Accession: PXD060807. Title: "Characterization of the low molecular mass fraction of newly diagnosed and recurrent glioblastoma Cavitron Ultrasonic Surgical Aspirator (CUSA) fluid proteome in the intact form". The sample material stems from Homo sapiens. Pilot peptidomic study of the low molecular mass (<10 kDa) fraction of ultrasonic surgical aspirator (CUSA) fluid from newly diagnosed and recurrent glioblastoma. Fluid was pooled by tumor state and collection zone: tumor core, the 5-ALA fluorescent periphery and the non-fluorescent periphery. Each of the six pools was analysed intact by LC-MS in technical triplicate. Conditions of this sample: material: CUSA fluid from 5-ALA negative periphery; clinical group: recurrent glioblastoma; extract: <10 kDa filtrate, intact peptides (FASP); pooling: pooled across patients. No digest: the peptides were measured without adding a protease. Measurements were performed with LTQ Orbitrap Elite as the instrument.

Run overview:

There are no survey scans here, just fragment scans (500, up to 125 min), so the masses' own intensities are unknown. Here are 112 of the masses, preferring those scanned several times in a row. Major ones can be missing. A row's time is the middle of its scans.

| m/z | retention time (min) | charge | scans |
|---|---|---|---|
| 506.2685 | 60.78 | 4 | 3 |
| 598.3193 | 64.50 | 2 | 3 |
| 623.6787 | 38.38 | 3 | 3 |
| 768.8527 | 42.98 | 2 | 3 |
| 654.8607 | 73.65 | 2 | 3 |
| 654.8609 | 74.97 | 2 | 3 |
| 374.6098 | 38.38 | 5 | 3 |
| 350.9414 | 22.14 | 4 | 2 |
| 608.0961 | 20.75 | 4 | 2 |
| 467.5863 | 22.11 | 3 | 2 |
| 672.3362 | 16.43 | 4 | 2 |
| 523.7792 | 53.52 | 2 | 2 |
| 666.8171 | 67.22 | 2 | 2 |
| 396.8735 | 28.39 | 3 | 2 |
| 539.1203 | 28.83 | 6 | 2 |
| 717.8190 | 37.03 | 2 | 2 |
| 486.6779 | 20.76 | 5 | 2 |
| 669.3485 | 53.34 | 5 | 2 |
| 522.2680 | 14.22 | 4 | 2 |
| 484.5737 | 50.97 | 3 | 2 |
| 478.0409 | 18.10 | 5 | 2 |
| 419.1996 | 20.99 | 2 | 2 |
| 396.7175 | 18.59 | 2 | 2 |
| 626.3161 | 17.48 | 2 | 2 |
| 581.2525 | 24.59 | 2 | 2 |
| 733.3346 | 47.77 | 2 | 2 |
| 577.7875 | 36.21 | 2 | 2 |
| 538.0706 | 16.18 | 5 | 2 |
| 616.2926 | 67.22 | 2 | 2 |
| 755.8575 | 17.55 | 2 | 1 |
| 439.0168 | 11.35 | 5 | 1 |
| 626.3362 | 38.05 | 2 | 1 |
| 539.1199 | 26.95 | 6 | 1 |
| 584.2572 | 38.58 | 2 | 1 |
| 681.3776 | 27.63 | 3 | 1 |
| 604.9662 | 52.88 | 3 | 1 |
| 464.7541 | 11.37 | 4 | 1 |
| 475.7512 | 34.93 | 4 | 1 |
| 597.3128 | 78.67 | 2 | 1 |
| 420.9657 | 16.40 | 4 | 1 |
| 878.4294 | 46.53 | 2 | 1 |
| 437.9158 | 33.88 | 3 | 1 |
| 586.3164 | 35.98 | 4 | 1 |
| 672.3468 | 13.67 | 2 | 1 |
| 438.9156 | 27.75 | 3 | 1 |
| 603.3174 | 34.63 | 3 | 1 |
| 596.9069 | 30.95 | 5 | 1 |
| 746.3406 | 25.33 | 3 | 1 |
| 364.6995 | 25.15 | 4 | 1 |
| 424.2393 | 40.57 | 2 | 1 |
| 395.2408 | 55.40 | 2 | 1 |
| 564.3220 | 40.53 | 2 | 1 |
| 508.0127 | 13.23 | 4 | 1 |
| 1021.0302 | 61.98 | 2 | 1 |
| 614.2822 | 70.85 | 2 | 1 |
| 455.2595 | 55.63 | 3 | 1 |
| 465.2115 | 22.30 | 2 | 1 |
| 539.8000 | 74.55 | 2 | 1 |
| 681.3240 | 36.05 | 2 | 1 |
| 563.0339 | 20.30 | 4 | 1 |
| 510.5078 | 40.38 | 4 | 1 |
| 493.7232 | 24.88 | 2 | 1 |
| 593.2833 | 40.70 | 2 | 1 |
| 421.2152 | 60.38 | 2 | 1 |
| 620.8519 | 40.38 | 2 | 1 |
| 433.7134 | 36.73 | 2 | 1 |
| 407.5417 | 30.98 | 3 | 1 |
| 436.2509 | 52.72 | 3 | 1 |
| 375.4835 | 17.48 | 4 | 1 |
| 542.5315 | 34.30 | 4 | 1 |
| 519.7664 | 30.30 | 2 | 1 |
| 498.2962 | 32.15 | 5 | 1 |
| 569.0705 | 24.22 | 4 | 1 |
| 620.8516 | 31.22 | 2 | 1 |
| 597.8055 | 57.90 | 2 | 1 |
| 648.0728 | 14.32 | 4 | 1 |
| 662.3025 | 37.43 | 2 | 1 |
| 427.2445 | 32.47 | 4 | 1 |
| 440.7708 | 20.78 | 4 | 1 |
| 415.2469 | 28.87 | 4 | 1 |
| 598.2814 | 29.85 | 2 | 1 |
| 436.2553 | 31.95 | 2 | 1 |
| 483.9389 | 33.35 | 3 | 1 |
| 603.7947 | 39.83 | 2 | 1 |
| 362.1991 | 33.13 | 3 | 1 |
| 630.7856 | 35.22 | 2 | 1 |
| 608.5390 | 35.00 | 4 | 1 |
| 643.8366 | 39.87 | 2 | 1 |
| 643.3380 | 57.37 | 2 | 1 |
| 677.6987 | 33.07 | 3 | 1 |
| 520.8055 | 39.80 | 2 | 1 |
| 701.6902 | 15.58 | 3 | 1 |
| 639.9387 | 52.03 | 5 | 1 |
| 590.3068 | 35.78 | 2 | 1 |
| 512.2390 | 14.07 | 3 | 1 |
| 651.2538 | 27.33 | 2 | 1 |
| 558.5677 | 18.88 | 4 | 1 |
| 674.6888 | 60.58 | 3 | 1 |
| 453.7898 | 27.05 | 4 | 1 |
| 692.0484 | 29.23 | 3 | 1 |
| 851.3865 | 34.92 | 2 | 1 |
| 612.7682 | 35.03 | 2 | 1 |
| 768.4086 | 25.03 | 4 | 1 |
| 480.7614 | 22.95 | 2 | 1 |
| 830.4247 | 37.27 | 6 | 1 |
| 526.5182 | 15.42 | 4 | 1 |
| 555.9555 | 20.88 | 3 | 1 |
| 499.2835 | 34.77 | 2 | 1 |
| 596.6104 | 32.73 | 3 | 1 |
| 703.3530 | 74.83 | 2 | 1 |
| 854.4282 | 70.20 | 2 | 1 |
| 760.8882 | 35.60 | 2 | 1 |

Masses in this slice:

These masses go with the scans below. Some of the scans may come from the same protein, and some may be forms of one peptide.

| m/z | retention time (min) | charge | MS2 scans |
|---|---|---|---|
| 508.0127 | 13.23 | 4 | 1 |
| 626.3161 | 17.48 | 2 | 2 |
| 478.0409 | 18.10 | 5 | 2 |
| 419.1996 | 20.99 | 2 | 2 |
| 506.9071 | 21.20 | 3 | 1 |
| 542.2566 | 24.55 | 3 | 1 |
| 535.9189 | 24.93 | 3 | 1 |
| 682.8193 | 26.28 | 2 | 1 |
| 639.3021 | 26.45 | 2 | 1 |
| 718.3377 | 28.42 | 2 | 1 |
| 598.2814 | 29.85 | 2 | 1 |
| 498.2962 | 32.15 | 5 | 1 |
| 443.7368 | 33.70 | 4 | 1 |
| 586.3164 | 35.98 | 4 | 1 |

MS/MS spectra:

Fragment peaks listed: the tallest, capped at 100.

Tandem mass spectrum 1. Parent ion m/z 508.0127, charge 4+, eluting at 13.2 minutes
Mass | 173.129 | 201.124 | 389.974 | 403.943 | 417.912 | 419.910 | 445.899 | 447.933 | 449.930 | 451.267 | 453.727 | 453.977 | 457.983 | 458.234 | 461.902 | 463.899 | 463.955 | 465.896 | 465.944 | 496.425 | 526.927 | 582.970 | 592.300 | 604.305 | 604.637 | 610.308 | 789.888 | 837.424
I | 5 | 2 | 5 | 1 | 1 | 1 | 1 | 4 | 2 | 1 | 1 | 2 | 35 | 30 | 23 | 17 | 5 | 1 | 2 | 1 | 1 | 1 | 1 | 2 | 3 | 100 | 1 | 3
Candidate peptides:
  SLPQKSHGRTQDENPVVH	60%
  another sequence or form	40%
From: Myelin basic protein (MBP, P02686), if the peptide is right
Fragment matches: 173.129 [a2] | 201.124 [b2] | 445.899 [b12^3] | 451.267 [y4] | 457.983 [y16^4] | 458.234 [y16^4 M+1] | 526.927 [b14^3] | 592.300 [b16^3] | 610.308 [y16^3] | 789.888 [b14^2]

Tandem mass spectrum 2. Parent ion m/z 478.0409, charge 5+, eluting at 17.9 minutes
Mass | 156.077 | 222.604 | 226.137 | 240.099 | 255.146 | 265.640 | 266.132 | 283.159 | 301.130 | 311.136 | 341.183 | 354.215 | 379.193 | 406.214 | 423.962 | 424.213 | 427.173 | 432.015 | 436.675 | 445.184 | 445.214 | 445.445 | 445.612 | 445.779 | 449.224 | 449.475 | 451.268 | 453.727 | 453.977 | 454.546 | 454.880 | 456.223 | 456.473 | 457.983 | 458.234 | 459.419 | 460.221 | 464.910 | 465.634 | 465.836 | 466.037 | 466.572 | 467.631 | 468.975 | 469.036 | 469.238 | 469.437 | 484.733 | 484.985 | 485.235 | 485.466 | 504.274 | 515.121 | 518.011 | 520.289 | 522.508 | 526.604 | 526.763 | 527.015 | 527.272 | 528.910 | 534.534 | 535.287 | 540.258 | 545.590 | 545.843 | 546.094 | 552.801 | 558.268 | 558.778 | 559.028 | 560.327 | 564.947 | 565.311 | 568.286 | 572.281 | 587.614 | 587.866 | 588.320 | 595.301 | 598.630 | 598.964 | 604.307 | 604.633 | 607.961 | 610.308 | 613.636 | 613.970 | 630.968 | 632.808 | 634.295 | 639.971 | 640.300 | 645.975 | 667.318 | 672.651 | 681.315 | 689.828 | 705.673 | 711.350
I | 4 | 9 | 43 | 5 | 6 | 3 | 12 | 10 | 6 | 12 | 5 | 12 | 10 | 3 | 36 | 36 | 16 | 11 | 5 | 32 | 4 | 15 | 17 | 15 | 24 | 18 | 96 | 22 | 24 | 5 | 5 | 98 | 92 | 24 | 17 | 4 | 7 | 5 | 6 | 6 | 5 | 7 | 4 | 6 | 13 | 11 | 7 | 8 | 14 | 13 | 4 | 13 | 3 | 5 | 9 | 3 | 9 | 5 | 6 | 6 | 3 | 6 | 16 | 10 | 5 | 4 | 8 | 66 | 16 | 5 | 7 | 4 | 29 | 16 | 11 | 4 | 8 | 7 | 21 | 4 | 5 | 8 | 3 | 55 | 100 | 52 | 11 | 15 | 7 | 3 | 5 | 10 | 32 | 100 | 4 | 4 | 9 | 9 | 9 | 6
Candidate peptides:
  HYGSLPQKSHGRTQDENPVVH	99%
From: Myelin basic protein (MBP, P02686)
Fragment matches: 156.077 [y1] | 226.137 [y4^2] | 255.146 [y2] | 283.159 [y5^2] | 301.130 [b2] | 354.215 [y3] | 379.193 [b10^3] | 427.173 [b4-H2O] | 445.184 [b4] | 451.268 [y4] | 460.221 [y8-H2O^2] | 526.604 [b14^3] | 540.258 [b5-H2O] | 558.268 [b5] | 564.947 [b15^3] | 565.311 [y5] | 568.286 [b10^2] | 607.961 [b16^3] | 610.308 [y16^3] | 645.975 [b17^3] | 711.350 [b19^3]

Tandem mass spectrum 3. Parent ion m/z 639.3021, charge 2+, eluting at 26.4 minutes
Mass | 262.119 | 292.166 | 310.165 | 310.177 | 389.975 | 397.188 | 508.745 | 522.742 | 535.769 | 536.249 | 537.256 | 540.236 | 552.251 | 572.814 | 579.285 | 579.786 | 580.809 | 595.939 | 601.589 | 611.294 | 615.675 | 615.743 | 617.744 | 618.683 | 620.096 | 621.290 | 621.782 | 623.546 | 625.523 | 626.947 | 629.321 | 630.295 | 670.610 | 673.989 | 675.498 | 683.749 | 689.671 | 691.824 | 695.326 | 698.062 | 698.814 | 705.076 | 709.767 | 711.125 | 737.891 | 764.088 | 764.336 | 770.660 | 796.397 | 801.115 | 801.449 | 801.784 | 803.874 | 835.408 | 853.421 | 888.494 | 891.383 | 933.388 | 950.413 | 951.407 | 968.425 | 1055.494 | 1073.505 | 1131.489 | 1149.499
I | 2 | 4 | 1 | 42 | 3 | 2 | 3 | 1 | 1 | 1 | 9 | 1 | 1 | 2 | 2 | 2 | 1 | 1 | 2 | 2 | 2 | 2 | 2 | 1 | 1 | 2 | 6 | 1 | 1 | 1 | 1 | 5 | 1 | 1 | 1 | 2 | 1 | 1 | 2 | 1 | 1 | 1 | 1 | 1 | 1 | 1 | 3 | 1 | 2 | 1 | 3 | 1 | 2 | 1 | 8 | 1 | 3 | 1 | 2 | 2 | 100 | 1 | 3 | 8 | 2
Candidate peptides:
  GFGYGGRASDYK	98%
From: Myelin basic protein (MBP, P02686)
Fragment matches: 262.119 [b3] | 292.166 [y2-H2O] | 310.177 [y2] | 508.745 [y9^2] | 537.256 [y10^2] | 630.295 [precursor-H2O^2] | 695.326 [b7] | 796.397 [y7] | 835.408 [y8-H2O] | 853.421 [y8] | 950.413 [b10-H2O] | 951.407 [b10-NH3] | 968.425 [b10] | 1055.494 [y10-H2O] | 1073.505 [y10] | 1131.489 [b11]

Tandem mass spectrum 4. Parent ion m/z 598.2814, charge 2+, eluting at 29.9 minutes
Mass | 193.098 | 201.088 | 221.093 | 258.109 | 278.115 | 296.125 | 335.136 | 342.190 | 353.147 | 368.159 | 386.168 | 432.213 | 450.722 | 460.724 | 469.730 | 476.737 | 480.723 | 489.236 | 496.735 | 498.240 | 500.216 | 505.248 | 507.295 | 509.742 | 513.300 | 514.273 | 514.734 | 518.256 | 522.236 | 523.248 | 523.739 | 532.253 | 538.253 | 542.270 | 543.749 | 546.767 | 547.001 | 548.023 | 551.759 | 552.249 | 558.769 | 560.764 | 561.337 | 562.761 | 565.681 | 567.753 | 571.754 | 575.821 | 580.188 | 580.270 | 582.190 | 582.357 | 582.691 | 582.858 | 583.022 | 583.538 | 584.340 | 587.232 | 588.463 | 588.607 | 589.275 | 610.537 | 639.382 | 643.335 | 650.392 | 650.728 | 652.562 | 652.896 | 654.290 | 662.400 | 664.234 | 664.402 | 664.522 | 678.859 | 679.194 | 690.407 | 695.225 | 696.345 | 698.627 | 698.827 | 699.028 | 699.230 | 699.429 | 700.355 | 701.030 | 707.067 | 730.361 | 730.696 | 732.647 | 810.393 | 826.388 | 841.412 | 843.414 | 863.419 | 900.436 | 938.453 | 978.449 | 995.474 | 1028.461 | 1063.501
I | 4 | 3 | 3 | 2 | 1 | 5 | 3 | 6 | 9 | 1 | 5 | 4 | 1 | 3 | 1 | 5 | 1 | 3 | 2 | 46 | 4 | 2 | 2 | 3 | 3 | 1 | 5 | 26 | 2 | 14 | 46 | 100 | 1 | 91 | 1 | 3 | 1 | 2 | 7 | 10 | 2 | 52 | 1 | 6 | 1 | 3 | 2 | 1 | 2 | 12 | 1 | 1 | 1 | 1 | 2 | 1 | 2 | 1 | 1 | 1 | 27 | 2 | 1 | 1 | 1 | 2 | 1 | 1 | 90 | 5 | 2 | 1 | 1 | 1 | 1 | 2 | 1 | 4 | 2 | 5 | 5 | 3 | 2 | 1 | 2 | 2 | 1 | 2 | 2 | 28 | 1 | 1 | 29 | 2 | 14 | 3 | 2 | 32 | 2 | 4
Candidate peptides:
  AEGQRPGFGYGG	99%
From: Myelin basic protein (MBP, P02686)
Fragment matches: 193.098 [GY-CO internal] | 201.088 [b2] | 221.093 [GY internal] | 258.109 [b3] | 278.115 [y3-H2O] | 296.125 [y3] | 335.136 [y4-H2O] | 342.190 [GQR internal] | 353.147 [y4] | 368.159 [b4-H2O] | 386.168 [b4] | 450.722 [b9^2] | 469.730 [y9^2] | 498.240 [y10^2] | 500.216 [y5] | 514.273 [a5] | 522.236 [PGFGY internal] | 523.248 [b10-H2O^2] | 523.739 [b10-NH3^2] | 532.253 [b10^2] | 542.270 [b5] | 551.759 [b11-H2O^2] | 552.249 [b11-NH3^2] | 560.764 [b11^2] | 562.761 [y11^2] | 589.275 [precursor-H2O^2] | 654.290 [y7] | 696.345 [b7] | 810.393 [y8] | 826.388 [b8-NH3] | 843.414 [b8] | 900.436 [b9] | 938.453 [y9] | 978.449 [y10-NH3] | 995.474 [y10] | 1063.501 [b10]

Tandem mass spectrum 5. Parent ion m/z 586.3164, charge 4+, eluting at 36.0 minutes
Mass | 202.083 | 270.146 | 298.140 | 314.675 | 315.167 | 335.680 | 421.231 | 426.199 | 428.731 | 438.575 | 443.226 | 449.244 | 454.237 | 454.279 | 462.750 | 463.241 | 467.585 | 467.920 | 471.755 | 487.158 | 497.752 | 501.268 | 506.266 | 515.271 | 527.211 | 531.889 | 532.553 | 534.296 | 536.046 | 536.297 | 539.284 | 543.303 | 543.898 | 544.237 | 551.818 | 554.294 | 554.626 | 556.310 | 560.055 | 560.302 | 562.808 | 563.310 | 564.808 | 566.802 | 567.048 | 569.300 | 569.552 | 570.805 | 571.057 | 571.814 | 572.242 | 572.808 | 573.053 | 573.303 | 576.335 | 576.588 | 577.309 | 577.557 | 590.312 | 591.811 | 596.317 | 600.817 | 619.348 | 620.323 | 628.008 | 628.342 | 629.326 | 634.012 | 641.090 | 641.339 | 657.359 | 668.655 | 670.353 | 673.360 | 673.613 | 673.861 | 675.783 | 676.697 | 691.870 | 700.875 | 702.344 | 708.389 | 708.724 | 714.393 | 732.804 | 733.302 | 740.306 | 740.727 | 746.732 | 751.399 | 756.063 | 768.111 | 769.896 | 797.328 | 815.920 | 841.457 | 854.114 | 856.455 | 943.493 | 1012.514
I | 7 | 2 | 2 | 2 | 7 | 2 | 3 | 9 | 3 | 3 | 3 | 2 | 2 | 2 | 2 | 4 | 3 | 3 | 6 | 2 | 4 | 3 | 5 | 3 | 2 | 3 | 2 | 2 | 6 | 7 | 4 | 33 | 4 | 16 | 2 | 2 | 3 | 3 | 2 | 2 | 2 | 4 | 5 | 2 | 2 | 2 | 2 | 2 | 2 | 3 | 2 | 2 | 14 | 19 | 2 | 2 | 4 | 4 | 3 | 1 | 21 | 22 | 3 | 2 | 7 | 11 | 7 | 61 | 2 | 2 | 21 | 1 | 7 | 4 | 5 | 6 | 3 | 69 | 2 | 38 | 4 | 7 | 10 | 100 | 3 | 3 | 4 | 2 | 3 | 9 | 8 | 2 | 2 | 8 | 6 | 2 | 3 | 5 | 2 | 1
Candidate peptides:
  SNLQIRETSLDTKSVSEGHLK	99%
From: Glial fibrillary acidic protein (GFAP, P14136)
Fragment matches: 202.083 [b2] | 298.140 [b3-NH3] | 315.167 [b3] | 335.680 [y6^2] | 421.231 [b7^2] | 426.199 [b4-NH3] | 428.731 [y8^2] | 438.575 [y12^3] | 443.226 [b4] | 454.279 [y4] | 462.750 [b8-H2O^2] | 463.241 [b8-NH3^2] | 467.585 [y13^3] | 467.920 [y13^3 M+1] | 471.755 [b8^2] | 501.268 [y14^3] | 506.266 [b9-H2O^2] | 515.271 [b9^2] | 534.296 [y10-H2O^2] | 536.046 [y19^4] | 536.297 [y19^4 M+1] | 539.284 [b5-NH3] | 543.303 [y10^2] | 556.310 [b5] | 562.808 [b10-H2O^2] | 571.814 [b10^2] | 591.811 [y11-H2O^2] | 596.317 [y16^3] | 600.817 [y11^2] | 620.323 [b11-H2O^2] | 629.326 [b11^2] | 634.012 [y17^3] | 657.359 [y12^2] | 670.353 [y6] | 676.697 [y18^3] | 691.870 [y13-H2O^2] | 700.875 [y13^2] | 714.393 [y19^3] | 751.399 [y14^2] | 815.920 [y15^2] | 841.457 [b7] | 856.455 [y8] | 1012.514 [b9-NH3]

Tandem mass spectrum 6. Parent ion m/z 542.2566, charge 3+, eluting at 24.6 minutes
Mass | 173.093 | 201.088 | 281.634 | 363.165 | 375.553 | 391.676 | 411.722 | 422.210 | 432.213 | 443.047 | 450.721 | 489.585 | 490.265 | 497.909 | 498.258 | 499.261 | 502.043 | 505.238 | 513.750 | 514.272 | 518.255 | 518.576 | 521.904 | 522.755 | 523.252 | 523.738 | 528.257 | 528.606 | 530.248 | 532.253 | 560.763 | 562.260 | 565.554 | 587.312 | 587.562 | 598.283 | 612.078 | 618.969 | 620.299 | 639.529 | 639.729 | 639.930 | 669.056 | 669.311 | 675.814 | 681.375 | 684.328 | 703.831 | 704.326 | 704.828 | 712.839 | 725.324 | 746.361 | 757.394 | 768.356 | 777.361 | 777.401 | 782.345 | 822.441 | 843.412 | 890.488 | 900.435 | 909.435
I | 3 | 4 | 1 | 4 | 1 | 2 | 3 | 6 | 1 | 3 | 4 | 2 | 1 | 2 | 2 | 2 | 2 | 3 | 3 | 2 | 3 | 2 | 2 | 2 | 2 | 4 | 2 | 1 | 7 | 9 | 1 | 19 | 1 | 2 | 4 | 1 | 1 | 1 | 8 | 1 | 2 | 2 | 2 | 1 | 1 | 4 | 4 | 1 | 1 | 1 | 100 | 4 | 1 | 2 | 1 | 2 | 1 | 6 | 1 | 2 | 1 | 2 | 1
Compared with scan 4, the neutral mass is about 429.20 Da heavier. Recurring here: that scan's b2, b8, b9, b9^2, b10^2 and b11^2. Moved by the same mass, divided by the ion's charge: that scan's y3 to 725.324 (y7 here), y4 to 782.345 (y8 here), y9^2 to 684.328 (y13^2 here), y10^2 to 712.839 (y14^2 here), y11^2 to 777.361 (y15^2 here).
Candidate peptides:
  AEGQRPGFGYGGRASD	99%
From: Myelin basic protein (MBP, P02686)
Fragment matches: 173.093 [a2] | 201.088 [b2] | 281.634 [y6^2] | 363.165 [y7^2] | 391.676 [y8^2] | 422.210 [b8^2] | 450.721 [b9^2] | 505.238 [y5] | 518.576 [y15^3] | 523.252 [b10-H2O^2] | 523.738 [b10-NH3^2] | 532.253 [b10^2] | 560.763 [b11^2] | 562.260 [y6] | 620.299 [y12^2] | 675.814 [y13-NH3^2] | 684.328 [y13^2] | 703.831 [y14-H2O^2] | 704.326 [y14-NH3^2] | 704.828 [y14-NH3^2 M+1] | 712.839 [y14^2] | 725.324 [y7] | 746.361 [b15^2] | 768.356 [y15-H2O^2] | 777.361 [y15^2] | 782.345 [y8] | 843.412 [b8] | 900.435 [b9]

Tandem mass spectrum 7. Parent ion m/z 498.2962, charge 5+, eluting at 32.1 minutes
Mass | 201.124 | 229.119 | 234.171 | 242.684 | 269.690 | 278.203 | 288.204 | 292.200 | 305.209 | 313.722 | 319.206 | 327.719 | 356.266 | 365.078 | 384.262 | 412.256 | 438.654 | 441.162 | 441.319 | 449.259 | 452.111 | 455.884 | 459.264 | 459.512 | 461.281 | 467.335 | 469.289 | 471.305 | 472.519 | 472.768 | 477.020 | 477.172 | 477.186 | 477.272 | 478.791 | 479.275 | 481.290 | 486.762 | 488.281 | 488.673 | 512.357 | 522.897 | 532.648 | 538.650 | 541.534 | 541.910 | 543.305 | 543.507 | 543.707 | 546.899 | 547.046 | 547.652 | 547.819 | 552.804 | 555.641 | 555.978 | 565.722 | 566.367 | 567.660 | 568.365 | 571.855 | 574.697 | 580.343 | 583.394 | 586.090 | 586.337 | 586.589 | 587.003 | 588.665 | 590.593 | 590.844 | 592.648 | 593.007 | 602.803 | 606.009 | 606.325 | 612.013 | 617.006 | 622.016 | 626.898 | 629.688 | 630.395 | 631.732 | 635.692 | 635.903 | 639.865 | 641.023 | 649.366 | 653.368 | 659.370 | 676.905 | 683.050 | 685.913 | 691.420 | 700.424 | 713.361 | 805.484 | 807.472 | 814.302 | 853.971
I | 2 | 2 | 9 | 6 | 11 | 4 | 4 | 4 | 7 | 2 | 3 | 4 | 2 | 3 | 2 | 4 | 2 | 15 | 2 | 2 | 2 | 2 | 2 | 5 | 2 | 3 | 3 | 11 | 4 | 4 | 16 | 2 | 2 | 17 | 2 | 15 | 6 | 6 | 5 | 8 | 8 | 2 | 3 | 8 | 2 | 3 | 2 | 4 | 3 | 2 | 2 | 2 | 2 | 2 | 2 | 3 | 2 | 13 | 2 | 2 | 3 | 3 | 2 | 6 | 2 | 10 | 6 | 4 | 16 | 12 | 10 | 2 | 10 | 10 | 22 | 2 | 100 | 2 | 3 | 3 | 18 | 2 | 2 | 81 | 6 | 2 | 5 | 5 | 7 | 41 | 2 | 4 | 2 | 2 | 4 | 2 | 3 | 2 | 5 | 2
Candidate peptides:
  KKALAAAGYDVEKNNSRIKLGLK	45%
  KKALAAAGYDVEKNNSRIKLGIK	45%
Mass alone cannot separate the I and L versions.
From: Histone H1.4 (H1-4, P10412) (or a close relative)
Fragment matches for the leading candidate: 201.124 [VE-CO internal] | 229.119 [VE internal] | 292.200 [b6^2] | 319.206 [b7-NH3^2] | 327.719 [b7^2] | 384.262 [KALA internal] | 441.319 [b4] | 449.259 [b13^3] | 486.762 [b10-NH3^2] | 512.357 [b5] | 538.650 [y14^3] | 566.367 [b6-NH3] | 571.855 [y10^2] | 583.394 [b6] | 593.007 [y15^3] | 606.325 [b17^3] | 612.013 [y16^3] | 626.898 [y11-H2O^2] | 635.692 [y17^3] | 635.903 [y11^2] | 659.370 [y18^3] | 683.050 [y19^3] | 691.420 [y12-H2O^2] | 700.424 [y12^2] | 807.472 [y14^2]

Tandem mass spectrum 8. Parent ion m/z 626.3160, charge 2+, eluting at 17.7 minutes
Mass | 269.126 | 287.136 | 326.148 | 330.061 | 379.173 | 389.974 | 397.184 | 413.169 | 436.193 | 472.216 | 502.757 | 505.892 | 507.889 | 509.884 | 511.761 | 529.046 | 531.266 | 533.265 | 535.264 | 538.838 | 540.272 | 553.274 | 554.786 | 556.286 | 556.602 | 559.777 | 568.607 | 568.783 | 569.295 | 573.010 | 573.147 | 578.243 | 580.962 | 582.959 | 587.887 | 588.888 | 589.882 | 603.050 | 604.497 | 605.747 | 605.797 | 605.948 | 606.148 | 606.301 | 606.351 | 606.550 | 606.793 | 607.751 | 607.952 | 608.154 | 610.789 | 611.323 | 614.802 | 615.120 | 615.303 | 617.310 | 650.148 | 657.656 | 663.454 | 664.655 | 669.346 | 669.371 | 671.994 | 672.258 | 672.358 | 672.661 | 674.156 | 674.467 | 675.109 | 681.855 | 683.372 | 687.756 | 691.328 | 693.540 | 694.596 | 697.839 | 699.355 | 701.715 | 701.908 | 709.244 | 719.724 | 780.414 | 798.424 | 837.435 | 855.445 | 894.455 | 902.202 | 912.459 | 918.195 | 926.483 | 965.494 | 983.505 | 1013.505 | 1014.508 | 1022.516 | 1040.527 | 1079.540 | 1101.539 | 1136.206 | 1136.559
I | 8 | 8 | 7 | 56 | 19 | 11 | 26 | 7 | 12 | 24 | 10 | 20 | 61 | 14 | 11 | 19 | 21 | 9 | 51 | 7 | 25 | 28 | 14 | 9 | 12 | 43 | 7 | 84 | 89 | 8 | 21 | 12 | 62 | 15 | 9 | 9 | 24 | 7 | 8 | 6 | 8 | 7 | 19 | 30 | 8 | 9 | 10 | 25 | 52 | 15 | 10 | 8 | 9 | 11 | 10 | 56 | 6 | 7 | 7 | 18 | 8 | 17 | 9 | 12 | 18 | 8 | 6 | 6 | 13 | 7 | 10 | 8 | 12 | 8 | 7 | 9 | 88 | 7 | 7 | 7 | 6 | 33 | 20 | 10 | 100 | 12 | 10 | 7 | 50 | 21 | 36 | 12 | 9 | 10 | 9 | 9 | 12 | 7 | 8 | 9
Candidate peptides:
  GGPGGAGVARGGAGGGP	99%
From: Neurogranin (NRGN, Q92686)
Fragment matches: 269.126 [b4] | 287.136 [y4] | 326.148 [b5] | 379.173 [b6-H2O] | 397.184 [b6] | 436.193 [b7-H2O] | 472.216 [y7] | 502.757 [b14-H2O^2] | 511.761 [b14^2] | 531.266 [b15-H2O^2] | 535.264 [b8-H2O] | 540.272 [b15^2] | 553.274 [b8] | 559.777 [b16-H2O^2] | 568.783 [b16^2] | 569.295 [y15^2] | 606.301 [b9-H2O] | 617.310 [precursor-H2O^2] | 699.355 [y9] | 780.414 [b10] | 798.424 [y10] | 837.435 [b11] | 855.445 [y11] | 894.455 [b12] | 926.483 [y12] | 965.494 [b13] | 983.505 [y13] | 1022.516 [b14] | 1040.527 [y14] | 1079.540 [b15] | 1136.559 [b16]

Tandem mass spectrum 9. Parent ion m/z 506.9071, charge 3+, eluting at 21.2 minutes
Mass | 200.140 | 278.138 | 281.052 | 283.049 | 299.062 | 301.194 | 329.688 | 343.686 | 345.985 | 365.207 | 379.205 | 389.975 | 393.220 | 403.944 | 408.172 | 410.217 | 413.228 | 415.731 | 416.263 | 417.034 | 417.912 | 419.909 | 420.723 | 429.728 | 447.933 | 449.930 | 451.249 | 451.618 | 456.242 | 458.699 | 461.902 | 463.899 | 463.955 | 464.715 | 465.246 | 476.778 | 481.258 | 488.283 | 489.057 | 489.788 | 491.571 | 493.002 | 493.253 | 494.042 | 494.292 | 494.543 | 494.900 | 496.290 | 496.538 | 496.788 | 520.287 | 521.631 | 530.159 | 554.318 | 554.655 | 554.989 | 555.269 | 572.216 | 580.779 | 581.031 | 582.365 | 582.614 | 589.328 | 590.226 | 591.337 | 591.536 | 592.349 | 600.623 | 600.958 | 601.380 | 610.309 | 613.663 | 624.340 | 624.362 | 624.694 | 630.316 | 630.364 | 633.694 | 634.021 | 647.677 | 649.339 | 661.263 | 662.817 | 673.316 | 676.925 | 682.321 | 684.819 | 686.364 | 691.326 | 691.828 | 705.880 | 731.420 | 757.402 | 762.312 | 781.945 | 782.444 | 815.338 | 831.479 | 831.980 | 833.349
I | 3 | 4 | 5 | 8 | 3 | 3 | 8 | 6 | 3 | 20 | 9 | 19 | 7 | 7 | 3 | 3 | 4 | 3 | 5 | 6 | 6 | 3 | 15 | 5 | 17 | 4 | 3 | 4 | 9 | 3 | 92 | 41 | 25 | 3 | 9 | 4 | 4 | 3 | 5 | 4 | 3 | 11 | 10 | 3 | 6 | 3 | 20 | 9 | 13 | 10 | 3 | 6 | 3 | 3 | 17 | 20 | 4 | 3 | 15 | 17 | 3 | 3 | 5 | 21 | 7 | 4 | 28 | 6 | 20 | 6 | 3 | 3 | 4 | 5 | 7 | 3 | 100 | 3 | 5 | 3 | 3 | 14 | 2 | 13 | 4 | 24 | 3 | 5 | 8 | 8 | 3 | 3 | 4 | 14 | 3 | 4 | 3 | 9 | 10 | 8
Candidate peptides:
  HGSKYLATASTMDH	99%
From: Myelin basic protein (MBP, P02686)
Fragment matches: 278.138 [b5-H2O^2] | 343.686 [b6^2] | 379.205 [b7^2] | 408.172 [y8-H2O^2] | 410.217 [b4] | 420.723 [b8-H2O^2] | 429.728 [b8^2] | 456.242 [b9-H2O^2] | 464.715 [y9-H2O^2] | 465.246 [b9^2] | 555.269 [b5-H2O] | 572.216 [y5-H2O] | 590.226 [y5] | 661.263 [y6] | 662.817 [y12^2] | 673.316 [b13-H2O^2] | 682.321 [b13^2] | 686.364 [b6] | 691.326 [y13^2] | 691.828 [y13^2 M+1] | 757.402 [b7] | 762.312 [y7] | 815.338 [y8-H2O] | 833.349 [y8]

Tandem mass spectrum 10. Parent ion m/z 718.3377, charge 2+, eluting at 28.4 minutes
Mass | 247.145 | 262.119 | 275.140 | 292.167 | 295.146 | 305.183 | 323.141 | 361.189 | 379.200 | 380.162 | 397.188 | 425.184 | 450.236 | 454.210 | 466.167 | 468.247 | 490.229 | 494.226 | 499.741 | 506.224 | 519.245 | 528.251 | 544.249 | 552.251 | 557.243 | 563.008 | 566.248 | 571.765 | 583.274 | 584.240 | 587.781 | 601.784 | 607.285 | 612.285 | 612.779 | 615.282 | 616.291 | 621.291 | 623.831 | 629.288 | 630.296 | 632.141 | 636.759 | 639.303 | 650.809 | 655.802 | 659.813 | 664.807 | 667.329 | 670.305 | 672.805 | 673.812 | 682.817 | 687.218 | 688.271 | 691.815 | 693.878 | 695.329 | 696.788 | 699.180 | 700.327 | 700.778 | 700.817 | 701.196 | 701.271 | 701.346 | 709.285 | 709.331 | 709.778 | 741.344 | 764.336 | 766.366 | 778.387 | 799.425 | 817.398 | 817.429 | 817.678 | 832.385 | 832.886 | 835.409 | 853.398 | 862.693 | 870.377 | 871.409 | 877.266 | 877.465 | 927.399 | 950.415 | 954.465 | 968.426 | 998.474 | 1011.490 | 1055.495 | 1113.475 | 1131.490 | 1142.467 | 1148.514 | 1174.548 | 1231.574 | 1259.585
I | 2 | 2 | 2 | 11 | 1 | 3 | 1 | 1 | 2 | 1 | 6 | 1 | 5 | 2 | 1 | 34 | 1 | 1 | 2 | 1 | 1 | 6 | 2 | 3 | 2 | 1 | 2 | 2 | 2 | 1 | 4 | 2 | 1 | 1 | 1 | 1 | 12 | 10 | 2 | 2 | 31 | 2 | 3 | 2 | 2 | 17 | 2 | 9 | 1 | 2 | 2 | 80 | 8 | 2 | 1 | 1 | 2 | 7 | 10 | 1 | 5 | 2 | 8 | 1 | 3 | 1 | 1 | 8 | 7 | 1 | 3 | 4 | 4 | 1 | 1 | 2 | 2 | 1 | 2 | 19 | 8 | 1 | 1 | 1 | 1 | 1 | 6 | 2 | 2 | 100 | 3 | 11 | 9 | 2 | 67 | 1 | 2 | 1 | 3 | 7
Compared with scan 3, the neutral mass is about 158.07 Da heavier. Recurring here: scan 3's b3, b7, b10 and b11. Moved by the same mass, divided by the ion's charge: that scan's y2 to 468.247 (y4 here), y7 to 954.465 (y9 here), y8 to 1011.490 (y10 here), y9^2 to 587.781 (y11^2 here), y10 to 1231.574 (y12 here).
Candidate peptides:
  GFGYGGRASDYKSA	99%
From: Myelin basic protein (MBP, P02686)
Fragment matches: 262.119 [b3] | 292.167 [YK internal] | 305.183 [y3] | 361.189 [YKS-H2O internal] | 379.200 [YKS internal] | 397.188 [a4] | 425.184 [b4] | 450.236 [y4-H2O] | 468.247 [y4] | 494.226 [SDYK internal] | 557.243 [b11-H2O^2] | 566.248 [b11^2] | 583.274 [y5] | 587.781 [y11^2] | 607.285 [y12-H2O^2] | 616.291 [y12^2] | 621.291 [b12-H2O^2] | 630.296 [b12^2] | 664.807 [b13-H2O^2] | 667.329 [a7] | 670.305 [y6] | 673.812 [b13^2] | 695.329 [b7] | 709.331 [precursor-H2O^2] | 741.344 [y7] | 766.366 [b8] | 853.398 [b9] | 950.415 [b10-H2O] | 954.465 [y9] | 968.426 [b10] | 1011.490 [y10] | 1113.475 [b11-H2O] | 1131.490 [b11] | 1174.548 [y11] | 1231.574 [y12] | 1259.585 [b12]

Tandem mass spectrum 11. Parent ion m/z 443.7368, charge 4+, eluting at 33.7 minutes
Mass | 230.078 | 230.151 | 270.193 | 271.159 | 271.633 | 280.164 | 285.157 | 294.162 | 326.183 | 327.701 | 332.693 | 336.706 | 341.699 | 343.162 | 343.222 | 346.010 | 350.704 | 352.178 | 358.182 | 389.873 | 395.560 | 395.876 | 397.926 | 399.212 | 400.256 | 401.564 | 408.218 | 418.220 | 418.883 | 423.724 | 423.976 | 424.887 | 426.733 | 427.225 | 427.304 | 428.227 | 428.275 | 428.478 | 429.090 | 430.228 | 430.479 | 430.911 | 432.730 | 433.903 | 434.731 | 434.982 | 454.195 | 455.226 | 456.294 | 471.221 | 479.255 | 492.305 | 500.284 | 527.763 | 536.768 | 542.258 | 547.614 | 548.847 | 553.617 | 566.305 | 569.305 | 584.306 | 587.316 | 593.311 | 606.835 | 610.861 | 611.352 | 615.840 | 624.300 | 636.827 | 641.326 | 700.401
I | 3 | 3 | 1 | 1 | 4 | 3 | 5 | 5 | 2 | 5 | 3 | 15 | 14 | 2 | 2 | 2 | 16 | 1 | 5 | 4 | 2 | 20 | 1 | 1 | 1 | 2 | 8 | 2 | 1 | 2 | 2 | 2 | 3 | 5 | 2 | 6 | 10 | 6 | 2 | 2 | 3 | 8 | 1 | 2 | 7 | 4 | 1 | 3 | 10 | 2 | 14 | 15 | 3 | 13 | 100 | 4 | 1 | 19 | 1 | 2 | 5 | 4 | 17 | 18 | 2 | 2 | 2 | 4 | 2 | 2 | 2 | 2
Candidate peptides:
  IRETSLDTKSVSEGHL	99%
From: Glial fibrillary acidic protein (GFAP, P14136)
Fragment matches: 230.151 [TK internal] | 270.193 [b2] | 271.633 [y5^2] | 285.157 [b5-H2O^2] | 294.162 [b5^2] | 326.183 [y3] | 341.699 [b6-H2O^2] | 350.704 [b6^2] | 358.182 [y10^3] | 395.876 [y11^3] | 399.212 [b7-H2O^2] | 408.218 [b7^2] | 424.887 [y12^3] | 455.226 [y4] | 479.255 [y9^2] | 500.284 [b4] | 527.763 [y10-H2O^2] | 536.768 [y10^2] | 542.258 [y5] | 547.614 [b15^3] | 553.617 [y15^3] | 566.305 [b10^2] | 569.305 [b5-H2O] | 584.306 [y11-H2O^2] | 587.316 [b5] | 593.311 [y11^2] | 606.835 [b11-H2O^2] | 615.840 [b11^2] | 636.827 [y12^2] | 641.326 [y6] | 700.401 [b6]

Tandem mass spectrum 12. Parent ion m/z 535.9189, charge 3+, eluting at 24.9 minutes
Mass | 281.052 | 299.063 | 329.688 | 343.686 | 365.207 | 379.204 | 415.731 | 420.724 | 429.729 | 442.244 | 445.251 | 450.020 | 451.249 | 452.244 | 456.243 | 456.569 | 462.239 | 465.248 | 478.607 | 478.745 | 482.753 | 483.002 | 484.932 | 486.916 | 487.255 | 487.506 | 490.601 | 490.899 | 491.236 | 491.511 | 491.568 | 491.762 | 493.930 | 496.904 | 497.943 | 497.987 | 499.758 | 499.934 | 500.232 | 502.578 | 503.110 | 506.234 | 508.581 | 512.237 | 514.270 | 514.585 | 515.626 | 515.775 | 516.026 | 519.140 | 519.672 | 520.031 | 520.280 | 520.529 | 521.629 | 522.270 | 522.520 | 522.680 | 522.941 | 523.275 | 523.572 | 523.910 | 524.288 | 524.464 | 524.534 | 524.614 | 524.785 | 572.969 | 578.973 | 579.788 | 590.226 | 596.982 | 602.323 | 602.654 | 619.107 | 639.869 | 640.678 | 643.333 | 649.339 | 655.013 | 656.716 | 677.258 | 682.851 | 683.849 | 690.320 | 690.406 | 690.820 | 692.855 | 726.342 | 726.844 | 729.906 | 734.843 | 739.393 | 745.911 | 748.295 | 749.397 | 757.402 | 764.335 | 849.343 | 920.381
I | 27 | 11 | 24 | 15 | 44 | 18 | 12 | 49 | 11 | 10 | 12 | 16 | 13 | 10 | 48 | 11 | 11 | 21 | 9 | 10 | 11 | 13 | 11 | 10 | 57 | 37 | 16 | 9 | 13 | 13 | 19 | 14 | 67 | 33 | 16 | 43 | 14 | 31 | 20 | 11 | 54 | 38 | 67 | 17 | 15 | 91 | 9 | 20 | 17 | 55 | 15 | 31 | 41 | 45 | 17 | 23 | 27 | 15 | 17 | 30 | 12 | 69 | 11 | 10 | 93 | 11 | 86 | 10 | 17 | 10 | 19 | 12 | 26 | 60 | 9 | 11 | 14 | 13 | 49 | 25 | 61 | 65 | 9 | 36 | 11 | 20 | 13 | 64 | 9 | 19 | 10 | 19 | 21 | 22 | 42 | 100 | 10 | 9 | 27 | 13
Relative to scan 9, this peptide measures about 87.04 Da heavier. Recurring here: scan 9's b6^2, b7, b7^2, b8^2 and b9^2. Moved by the same mass, divided by the ion's charge: scan 9's y5 to 677.258 (y6 here), y6 to 748.295 (y7 here), y7 to 849.343 (y8 here), y8 to 920.381 (y9 here), y13^2 to 734.843 (y14^2 here).
Candidate peptides:
  HGSKYLATASTM[Oxidation]DHA	99%
From: Myelin basic protein (MBP, P02686)
Fragment matches: 343.686 [b6^2] | 379.204 [b7^2] | 420.724 [b8-H2O^2] | 429.729 [b8^2] | 456.243 [b9-H2O^2] | 465.248 [b9^2] | 499.758 [b10-H2O^2] | 514.585 [precursor-CH4SO^3] | 590.226 [y5] | 677.258 [y6] | 690.320 [b13^2] | 690.820 [b13^2 M+1] | 734.843 [y14^2] | 739.393 [b7-H2O] | 748.295 [y7] | 757.402 [b7] | 849.343 [y8] | 920.381 [y9]

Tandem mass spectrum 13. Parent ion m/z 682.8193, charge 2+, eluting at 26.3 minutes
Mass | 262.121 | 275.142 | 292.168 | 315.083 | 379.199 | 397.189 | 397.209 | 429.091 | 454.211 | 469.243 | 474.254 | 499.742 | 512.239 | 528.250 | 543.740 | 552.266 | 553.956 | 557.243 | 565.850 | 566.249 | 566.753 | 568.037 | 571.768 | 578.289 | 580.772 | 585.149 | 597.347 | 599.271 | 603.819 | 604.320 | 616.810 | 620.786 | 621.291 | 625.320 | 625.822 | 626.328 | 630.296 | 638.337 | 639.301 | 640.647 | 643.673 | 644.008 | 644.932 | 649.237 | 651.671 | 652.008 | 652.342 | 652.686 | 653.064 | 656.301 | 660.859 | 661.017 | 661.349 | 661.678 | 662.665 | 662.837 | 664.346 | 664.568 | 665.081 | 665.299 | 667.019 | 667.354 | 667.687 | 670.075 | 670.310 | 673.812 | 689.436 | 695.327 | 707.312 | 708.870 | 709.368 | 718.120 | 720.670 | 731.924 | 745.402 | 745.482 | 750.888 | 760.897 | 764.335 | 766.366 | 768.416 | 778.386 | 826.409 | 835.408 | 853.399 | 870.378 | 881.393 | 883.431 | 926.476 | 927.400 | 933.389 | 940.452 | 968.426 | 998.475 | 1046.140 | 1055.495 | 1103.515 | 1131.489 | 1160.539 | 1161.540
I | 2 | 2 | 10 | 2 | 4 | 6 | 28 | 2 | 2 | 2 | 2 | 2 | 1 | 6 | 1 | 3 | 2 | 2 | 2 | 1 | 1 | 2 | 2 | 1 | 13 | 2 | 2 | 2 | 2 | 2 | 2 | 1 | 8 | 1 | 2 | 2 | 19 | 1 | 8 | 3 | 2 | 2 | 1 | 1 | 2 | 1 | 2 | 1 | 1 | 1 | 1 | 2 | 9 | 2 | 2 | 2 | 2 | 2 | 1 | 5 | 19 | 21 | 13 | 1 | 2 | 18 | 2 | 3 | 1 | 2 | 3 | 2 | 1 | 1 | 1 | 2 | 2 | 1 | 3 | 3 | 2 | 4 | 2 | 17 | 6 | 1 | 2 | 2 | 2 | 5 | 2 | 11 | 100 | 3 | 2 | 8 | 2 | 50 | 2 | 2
Relative to scan 10, this peptide measures about 71.04 Da lighter. Recurring here: scan 10's b3, b7, b8, b9, b10, b11, b11^2 and b12^2. Shifted by that mass: that scan's y4 to 397.209 (y3 here), y5 to 512.239 (y4 here), y6 to 599.271 (y5 here), y7 to 670.310 (y6 here), y9 to 883.431 (y8 here).
Candidate peptides:
  GFGYGGRASDYKS	99%
From: Myelin basic protein (MBP, P02686)
Fragment matches: 262.121 [b3] | 292.168 [YK internal] | 379.199 [y3-H2O] | 397.209 [y3] | 512.239 [y4] | 552.266 [y10^2] | 557.243 [b11-H2O^2] | 566.249 [b11^2] | 566.753 [b11^2 M+1] | 571.768 [y11-H2O^2] | 580.772 [y11^2] | 599.271 [y5] | 621.291 [b12-H2O^2] | 630.296 [b12^2] | 670.310 [y6] | 673.812 [precursor-H2O^2] | 695.327 [b7] | 766.366 [b8] | 826.409 [y7] | 853.399 [b9] | 883.431 [y8] | 940.452 [y9] | 968.426 [b10] | 1103.515 [y10] | 1131.489 [b11] | 1160.539 [y11] | 1161.540 [y11 M+1]

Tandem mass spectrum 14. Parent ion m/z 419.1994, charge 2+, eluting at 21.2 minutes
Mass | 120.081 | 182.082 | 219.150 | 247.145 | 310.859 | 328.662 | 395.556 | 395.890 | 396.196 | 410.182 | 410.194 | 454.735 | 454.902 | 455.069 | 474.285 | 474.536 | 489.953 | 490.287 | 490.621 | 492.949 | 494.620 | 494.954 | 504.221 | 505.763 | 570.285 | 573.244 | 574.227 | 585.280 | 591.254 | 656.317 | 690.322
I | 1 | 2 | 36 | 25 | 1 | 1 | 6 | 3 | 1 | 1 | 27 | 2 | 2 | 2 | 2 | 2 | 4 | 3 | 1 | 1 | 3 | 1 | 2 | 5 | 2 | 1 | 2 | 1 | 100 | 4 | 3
Candidate peptides: no confident match

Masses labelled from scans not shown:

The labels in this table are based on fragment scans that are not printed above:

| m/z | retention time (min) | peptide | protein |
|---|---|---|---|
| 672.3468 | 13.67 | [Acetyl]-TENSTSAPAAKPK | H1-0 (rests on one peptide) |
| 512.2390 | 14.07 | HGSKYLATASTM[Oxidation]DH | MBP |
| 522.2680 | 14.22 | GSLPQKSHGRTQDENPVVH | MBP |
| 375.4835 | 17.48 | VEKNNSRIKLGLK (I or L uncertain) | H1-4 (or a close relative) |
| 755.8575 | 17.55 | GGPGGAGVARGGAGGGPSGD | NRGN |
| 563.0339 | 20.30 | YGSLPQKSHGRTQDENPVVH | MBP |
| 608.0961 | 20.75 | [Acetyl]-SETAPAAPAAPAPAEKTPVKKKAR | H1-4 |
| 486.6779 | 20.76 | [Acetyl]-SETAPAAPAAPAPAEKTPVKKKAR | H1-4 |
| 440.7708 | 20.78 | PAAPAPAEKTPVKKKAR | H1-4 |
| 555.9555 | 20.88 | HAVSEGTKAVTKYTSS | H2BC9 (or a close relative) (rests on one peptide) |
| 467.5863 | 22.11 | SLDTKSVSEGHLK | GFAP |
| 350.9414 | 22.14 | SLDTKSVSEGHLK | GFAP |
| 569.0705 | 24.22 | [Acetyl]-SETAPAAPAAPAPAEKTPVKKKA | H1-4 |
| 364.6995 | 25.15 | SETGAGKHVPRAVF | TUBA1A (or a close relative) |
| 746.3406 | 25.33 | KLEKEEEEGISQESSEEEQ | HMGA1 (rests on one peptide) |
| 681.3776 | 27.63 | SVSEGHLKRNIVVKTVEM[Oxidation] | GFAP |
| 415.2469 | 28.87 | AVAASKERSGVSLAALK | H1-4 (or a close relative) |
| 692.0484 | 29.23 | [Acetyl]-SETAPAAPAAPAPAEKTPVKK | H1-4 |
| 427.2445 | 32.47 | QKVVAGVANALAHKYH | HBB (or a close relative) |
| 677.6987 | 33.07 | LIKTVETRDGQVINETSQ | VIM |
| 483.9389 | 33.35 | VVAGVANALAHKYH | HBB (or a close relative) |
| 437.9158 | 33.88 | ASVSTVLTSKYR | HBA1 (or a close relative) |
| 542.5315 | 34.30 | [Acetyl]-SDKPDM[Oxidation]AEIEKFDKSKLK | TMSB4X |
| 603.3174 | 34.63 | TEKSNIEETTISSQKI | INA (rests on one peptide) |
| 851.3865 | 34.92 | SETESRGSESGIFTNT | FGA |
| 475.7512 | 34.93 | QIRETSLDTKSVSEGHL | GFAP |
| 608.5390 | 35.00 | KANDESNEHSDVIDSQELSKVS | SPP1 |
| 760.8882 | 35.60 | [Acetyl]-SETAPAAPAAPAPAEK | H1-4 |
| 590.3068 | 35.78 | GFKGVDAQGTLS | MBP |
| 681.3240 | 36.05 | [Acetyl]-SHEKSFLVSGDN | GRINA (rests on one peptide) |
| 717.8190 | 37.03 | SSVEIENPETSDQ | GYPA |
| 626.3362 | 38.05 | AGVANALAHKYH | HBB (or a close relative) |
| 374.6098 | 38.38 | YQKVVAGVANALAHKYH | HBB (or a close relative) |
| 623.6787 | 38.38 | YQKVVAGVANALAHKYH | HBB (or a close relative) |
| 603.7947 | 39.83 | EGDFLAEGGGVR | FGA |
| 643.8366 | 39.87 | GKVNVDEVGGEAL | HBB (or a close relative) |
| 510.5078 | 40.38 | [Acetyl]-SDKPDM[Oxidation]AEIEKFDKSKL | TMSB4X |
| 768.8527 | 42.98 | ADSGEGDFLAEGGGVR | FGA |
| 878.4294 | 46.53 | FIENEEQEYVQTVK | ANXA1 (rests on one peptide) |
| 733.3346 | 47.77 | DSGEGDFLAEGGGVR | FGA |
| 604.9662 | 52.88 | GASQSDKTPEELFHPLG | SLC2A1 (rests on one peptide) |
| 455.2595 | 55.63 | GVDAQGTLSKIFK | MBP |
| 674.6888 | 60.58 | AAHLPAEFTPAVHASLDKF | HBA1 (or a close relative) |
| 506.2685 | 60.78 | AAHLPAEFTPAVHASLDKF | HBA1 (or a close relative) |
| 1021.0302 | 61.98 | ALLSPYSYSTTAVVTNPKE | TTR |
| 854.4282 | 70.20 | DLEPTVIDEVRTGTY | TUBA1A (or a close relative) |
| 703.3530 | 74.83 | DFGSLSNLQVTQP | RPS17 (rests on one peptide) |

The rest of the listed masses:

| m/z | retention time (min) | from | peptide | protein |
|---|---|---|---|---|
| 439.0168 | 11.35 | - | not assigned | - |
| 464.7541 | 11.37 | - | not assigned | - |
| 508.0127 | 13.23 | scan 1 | SLPQKSHGRTQDENPVVH (uncertain) | MBP, if the peptide is right |
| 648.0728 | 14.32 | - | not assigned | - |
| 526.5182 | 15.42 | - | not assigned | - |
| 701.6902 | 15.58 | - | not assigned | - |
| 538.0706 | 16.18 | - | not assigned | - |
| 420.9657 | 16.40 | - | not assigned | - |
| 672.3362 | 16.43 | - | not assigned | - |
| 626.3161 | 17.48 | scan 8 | GGPGGAGVARGGAGGGP | NRGN |
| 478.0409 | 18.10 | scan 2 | HYGSLPQKSHGRTQDENPVVH | MBP |
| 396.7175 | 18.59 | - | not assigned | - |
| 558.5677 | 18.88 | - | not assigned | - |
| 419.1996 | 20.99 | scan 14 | not assigned | - |
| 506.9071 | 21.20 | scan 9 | HGSKYLATASTMDH | MBP |
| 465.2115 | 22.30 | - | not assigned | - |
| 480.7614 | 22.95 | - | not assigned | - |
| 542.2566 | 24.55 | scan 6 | AEGQRPGFGYGGRASD | MBP |
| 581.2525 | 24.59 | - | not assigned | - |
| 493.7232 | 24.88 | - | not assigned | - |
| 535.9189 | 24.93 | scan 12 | HGSKYLATASTM[Oxidation]DHA | MBP |
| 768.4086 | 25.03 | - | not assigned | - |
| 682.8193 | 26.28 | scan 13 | GFGYGGRASDYKS | MBP |
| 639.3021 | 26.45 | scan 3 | GFGYGGRASDYK | MBP |
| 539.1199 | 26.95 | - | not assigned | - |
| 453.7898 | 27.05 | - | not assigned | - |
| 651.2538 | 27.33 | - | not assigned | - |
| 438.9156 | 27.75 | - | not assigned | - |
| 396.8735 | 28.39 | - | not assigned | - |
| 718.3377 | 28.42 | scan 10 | GFGYGGRASDYKSA | MBP |
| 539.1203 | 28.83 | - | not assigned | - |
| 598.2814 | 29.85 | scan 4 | AEGQRPGFGYGG | MBP |
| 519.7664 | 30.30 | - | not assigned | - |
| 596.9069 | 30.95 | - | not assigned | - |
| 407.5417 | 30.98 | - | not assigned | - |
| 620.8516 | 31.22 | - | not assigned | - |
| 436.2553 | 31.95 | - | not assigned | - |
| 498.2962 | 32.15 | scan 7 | KKALAAAGYDVEKNNSRIKLGLK (I or L uncertain) | H1-4 (or a close relative) |
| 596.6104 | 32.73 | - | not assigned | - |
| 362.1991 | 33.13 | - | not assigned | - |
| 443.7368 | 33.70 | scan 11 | IRETSLDTKSVSEGHL | GFAP |
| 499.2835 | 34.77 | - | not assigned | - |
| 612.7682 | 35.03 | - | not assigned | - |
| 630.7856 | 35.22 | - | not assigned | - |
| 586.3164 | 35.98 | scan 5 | SNLQIRETSLDTKSVSEGHLK | GFAP |
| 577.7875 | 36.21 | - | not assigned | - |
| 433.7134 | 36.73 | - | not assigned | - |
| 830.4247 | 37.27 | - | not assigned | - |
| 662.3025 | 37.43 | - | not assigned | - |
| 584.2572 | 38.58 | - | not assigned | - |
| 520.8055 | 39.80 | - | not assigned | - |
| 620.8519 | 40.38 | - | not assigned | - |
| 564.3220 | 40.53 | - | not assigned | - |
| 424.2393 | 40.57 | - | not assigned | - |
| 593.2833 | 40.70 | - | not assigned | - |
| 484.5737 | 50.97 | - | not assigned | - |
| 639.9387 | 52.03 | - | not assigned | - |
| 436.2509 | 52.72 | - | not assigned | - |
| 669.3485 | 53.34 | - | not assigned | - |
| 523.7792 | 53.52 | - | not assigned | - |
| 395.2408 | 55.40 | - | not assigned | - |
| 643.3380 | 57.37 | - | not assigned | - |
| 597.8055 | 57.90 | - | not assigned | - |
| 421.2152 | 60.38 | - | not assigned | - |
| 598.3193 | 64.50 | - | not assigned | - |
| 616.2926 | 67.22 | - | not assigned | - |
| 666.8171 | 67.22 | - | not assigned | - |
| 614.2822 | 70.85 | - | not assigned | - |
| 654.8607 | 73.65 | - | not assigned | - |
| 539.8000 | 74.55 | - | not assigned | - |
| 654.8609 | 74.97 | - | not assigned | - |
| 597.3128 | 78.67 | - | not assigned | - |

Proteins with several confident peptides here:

- Scans 2, 3, 4, 6, 9, 10, 12 and 13: 8 peptides of Myelin basic protein (MBP, P02686). These scans cover residues 144-158, 202-222 and 252-271 of its 304 residues. Scan 1 may belong here too.
- Scans 5 and 11: 2 peptides of Glial fibrillary acidic protein (GFAP, P14136). These scans cover residues 385-405 of its 432 residues.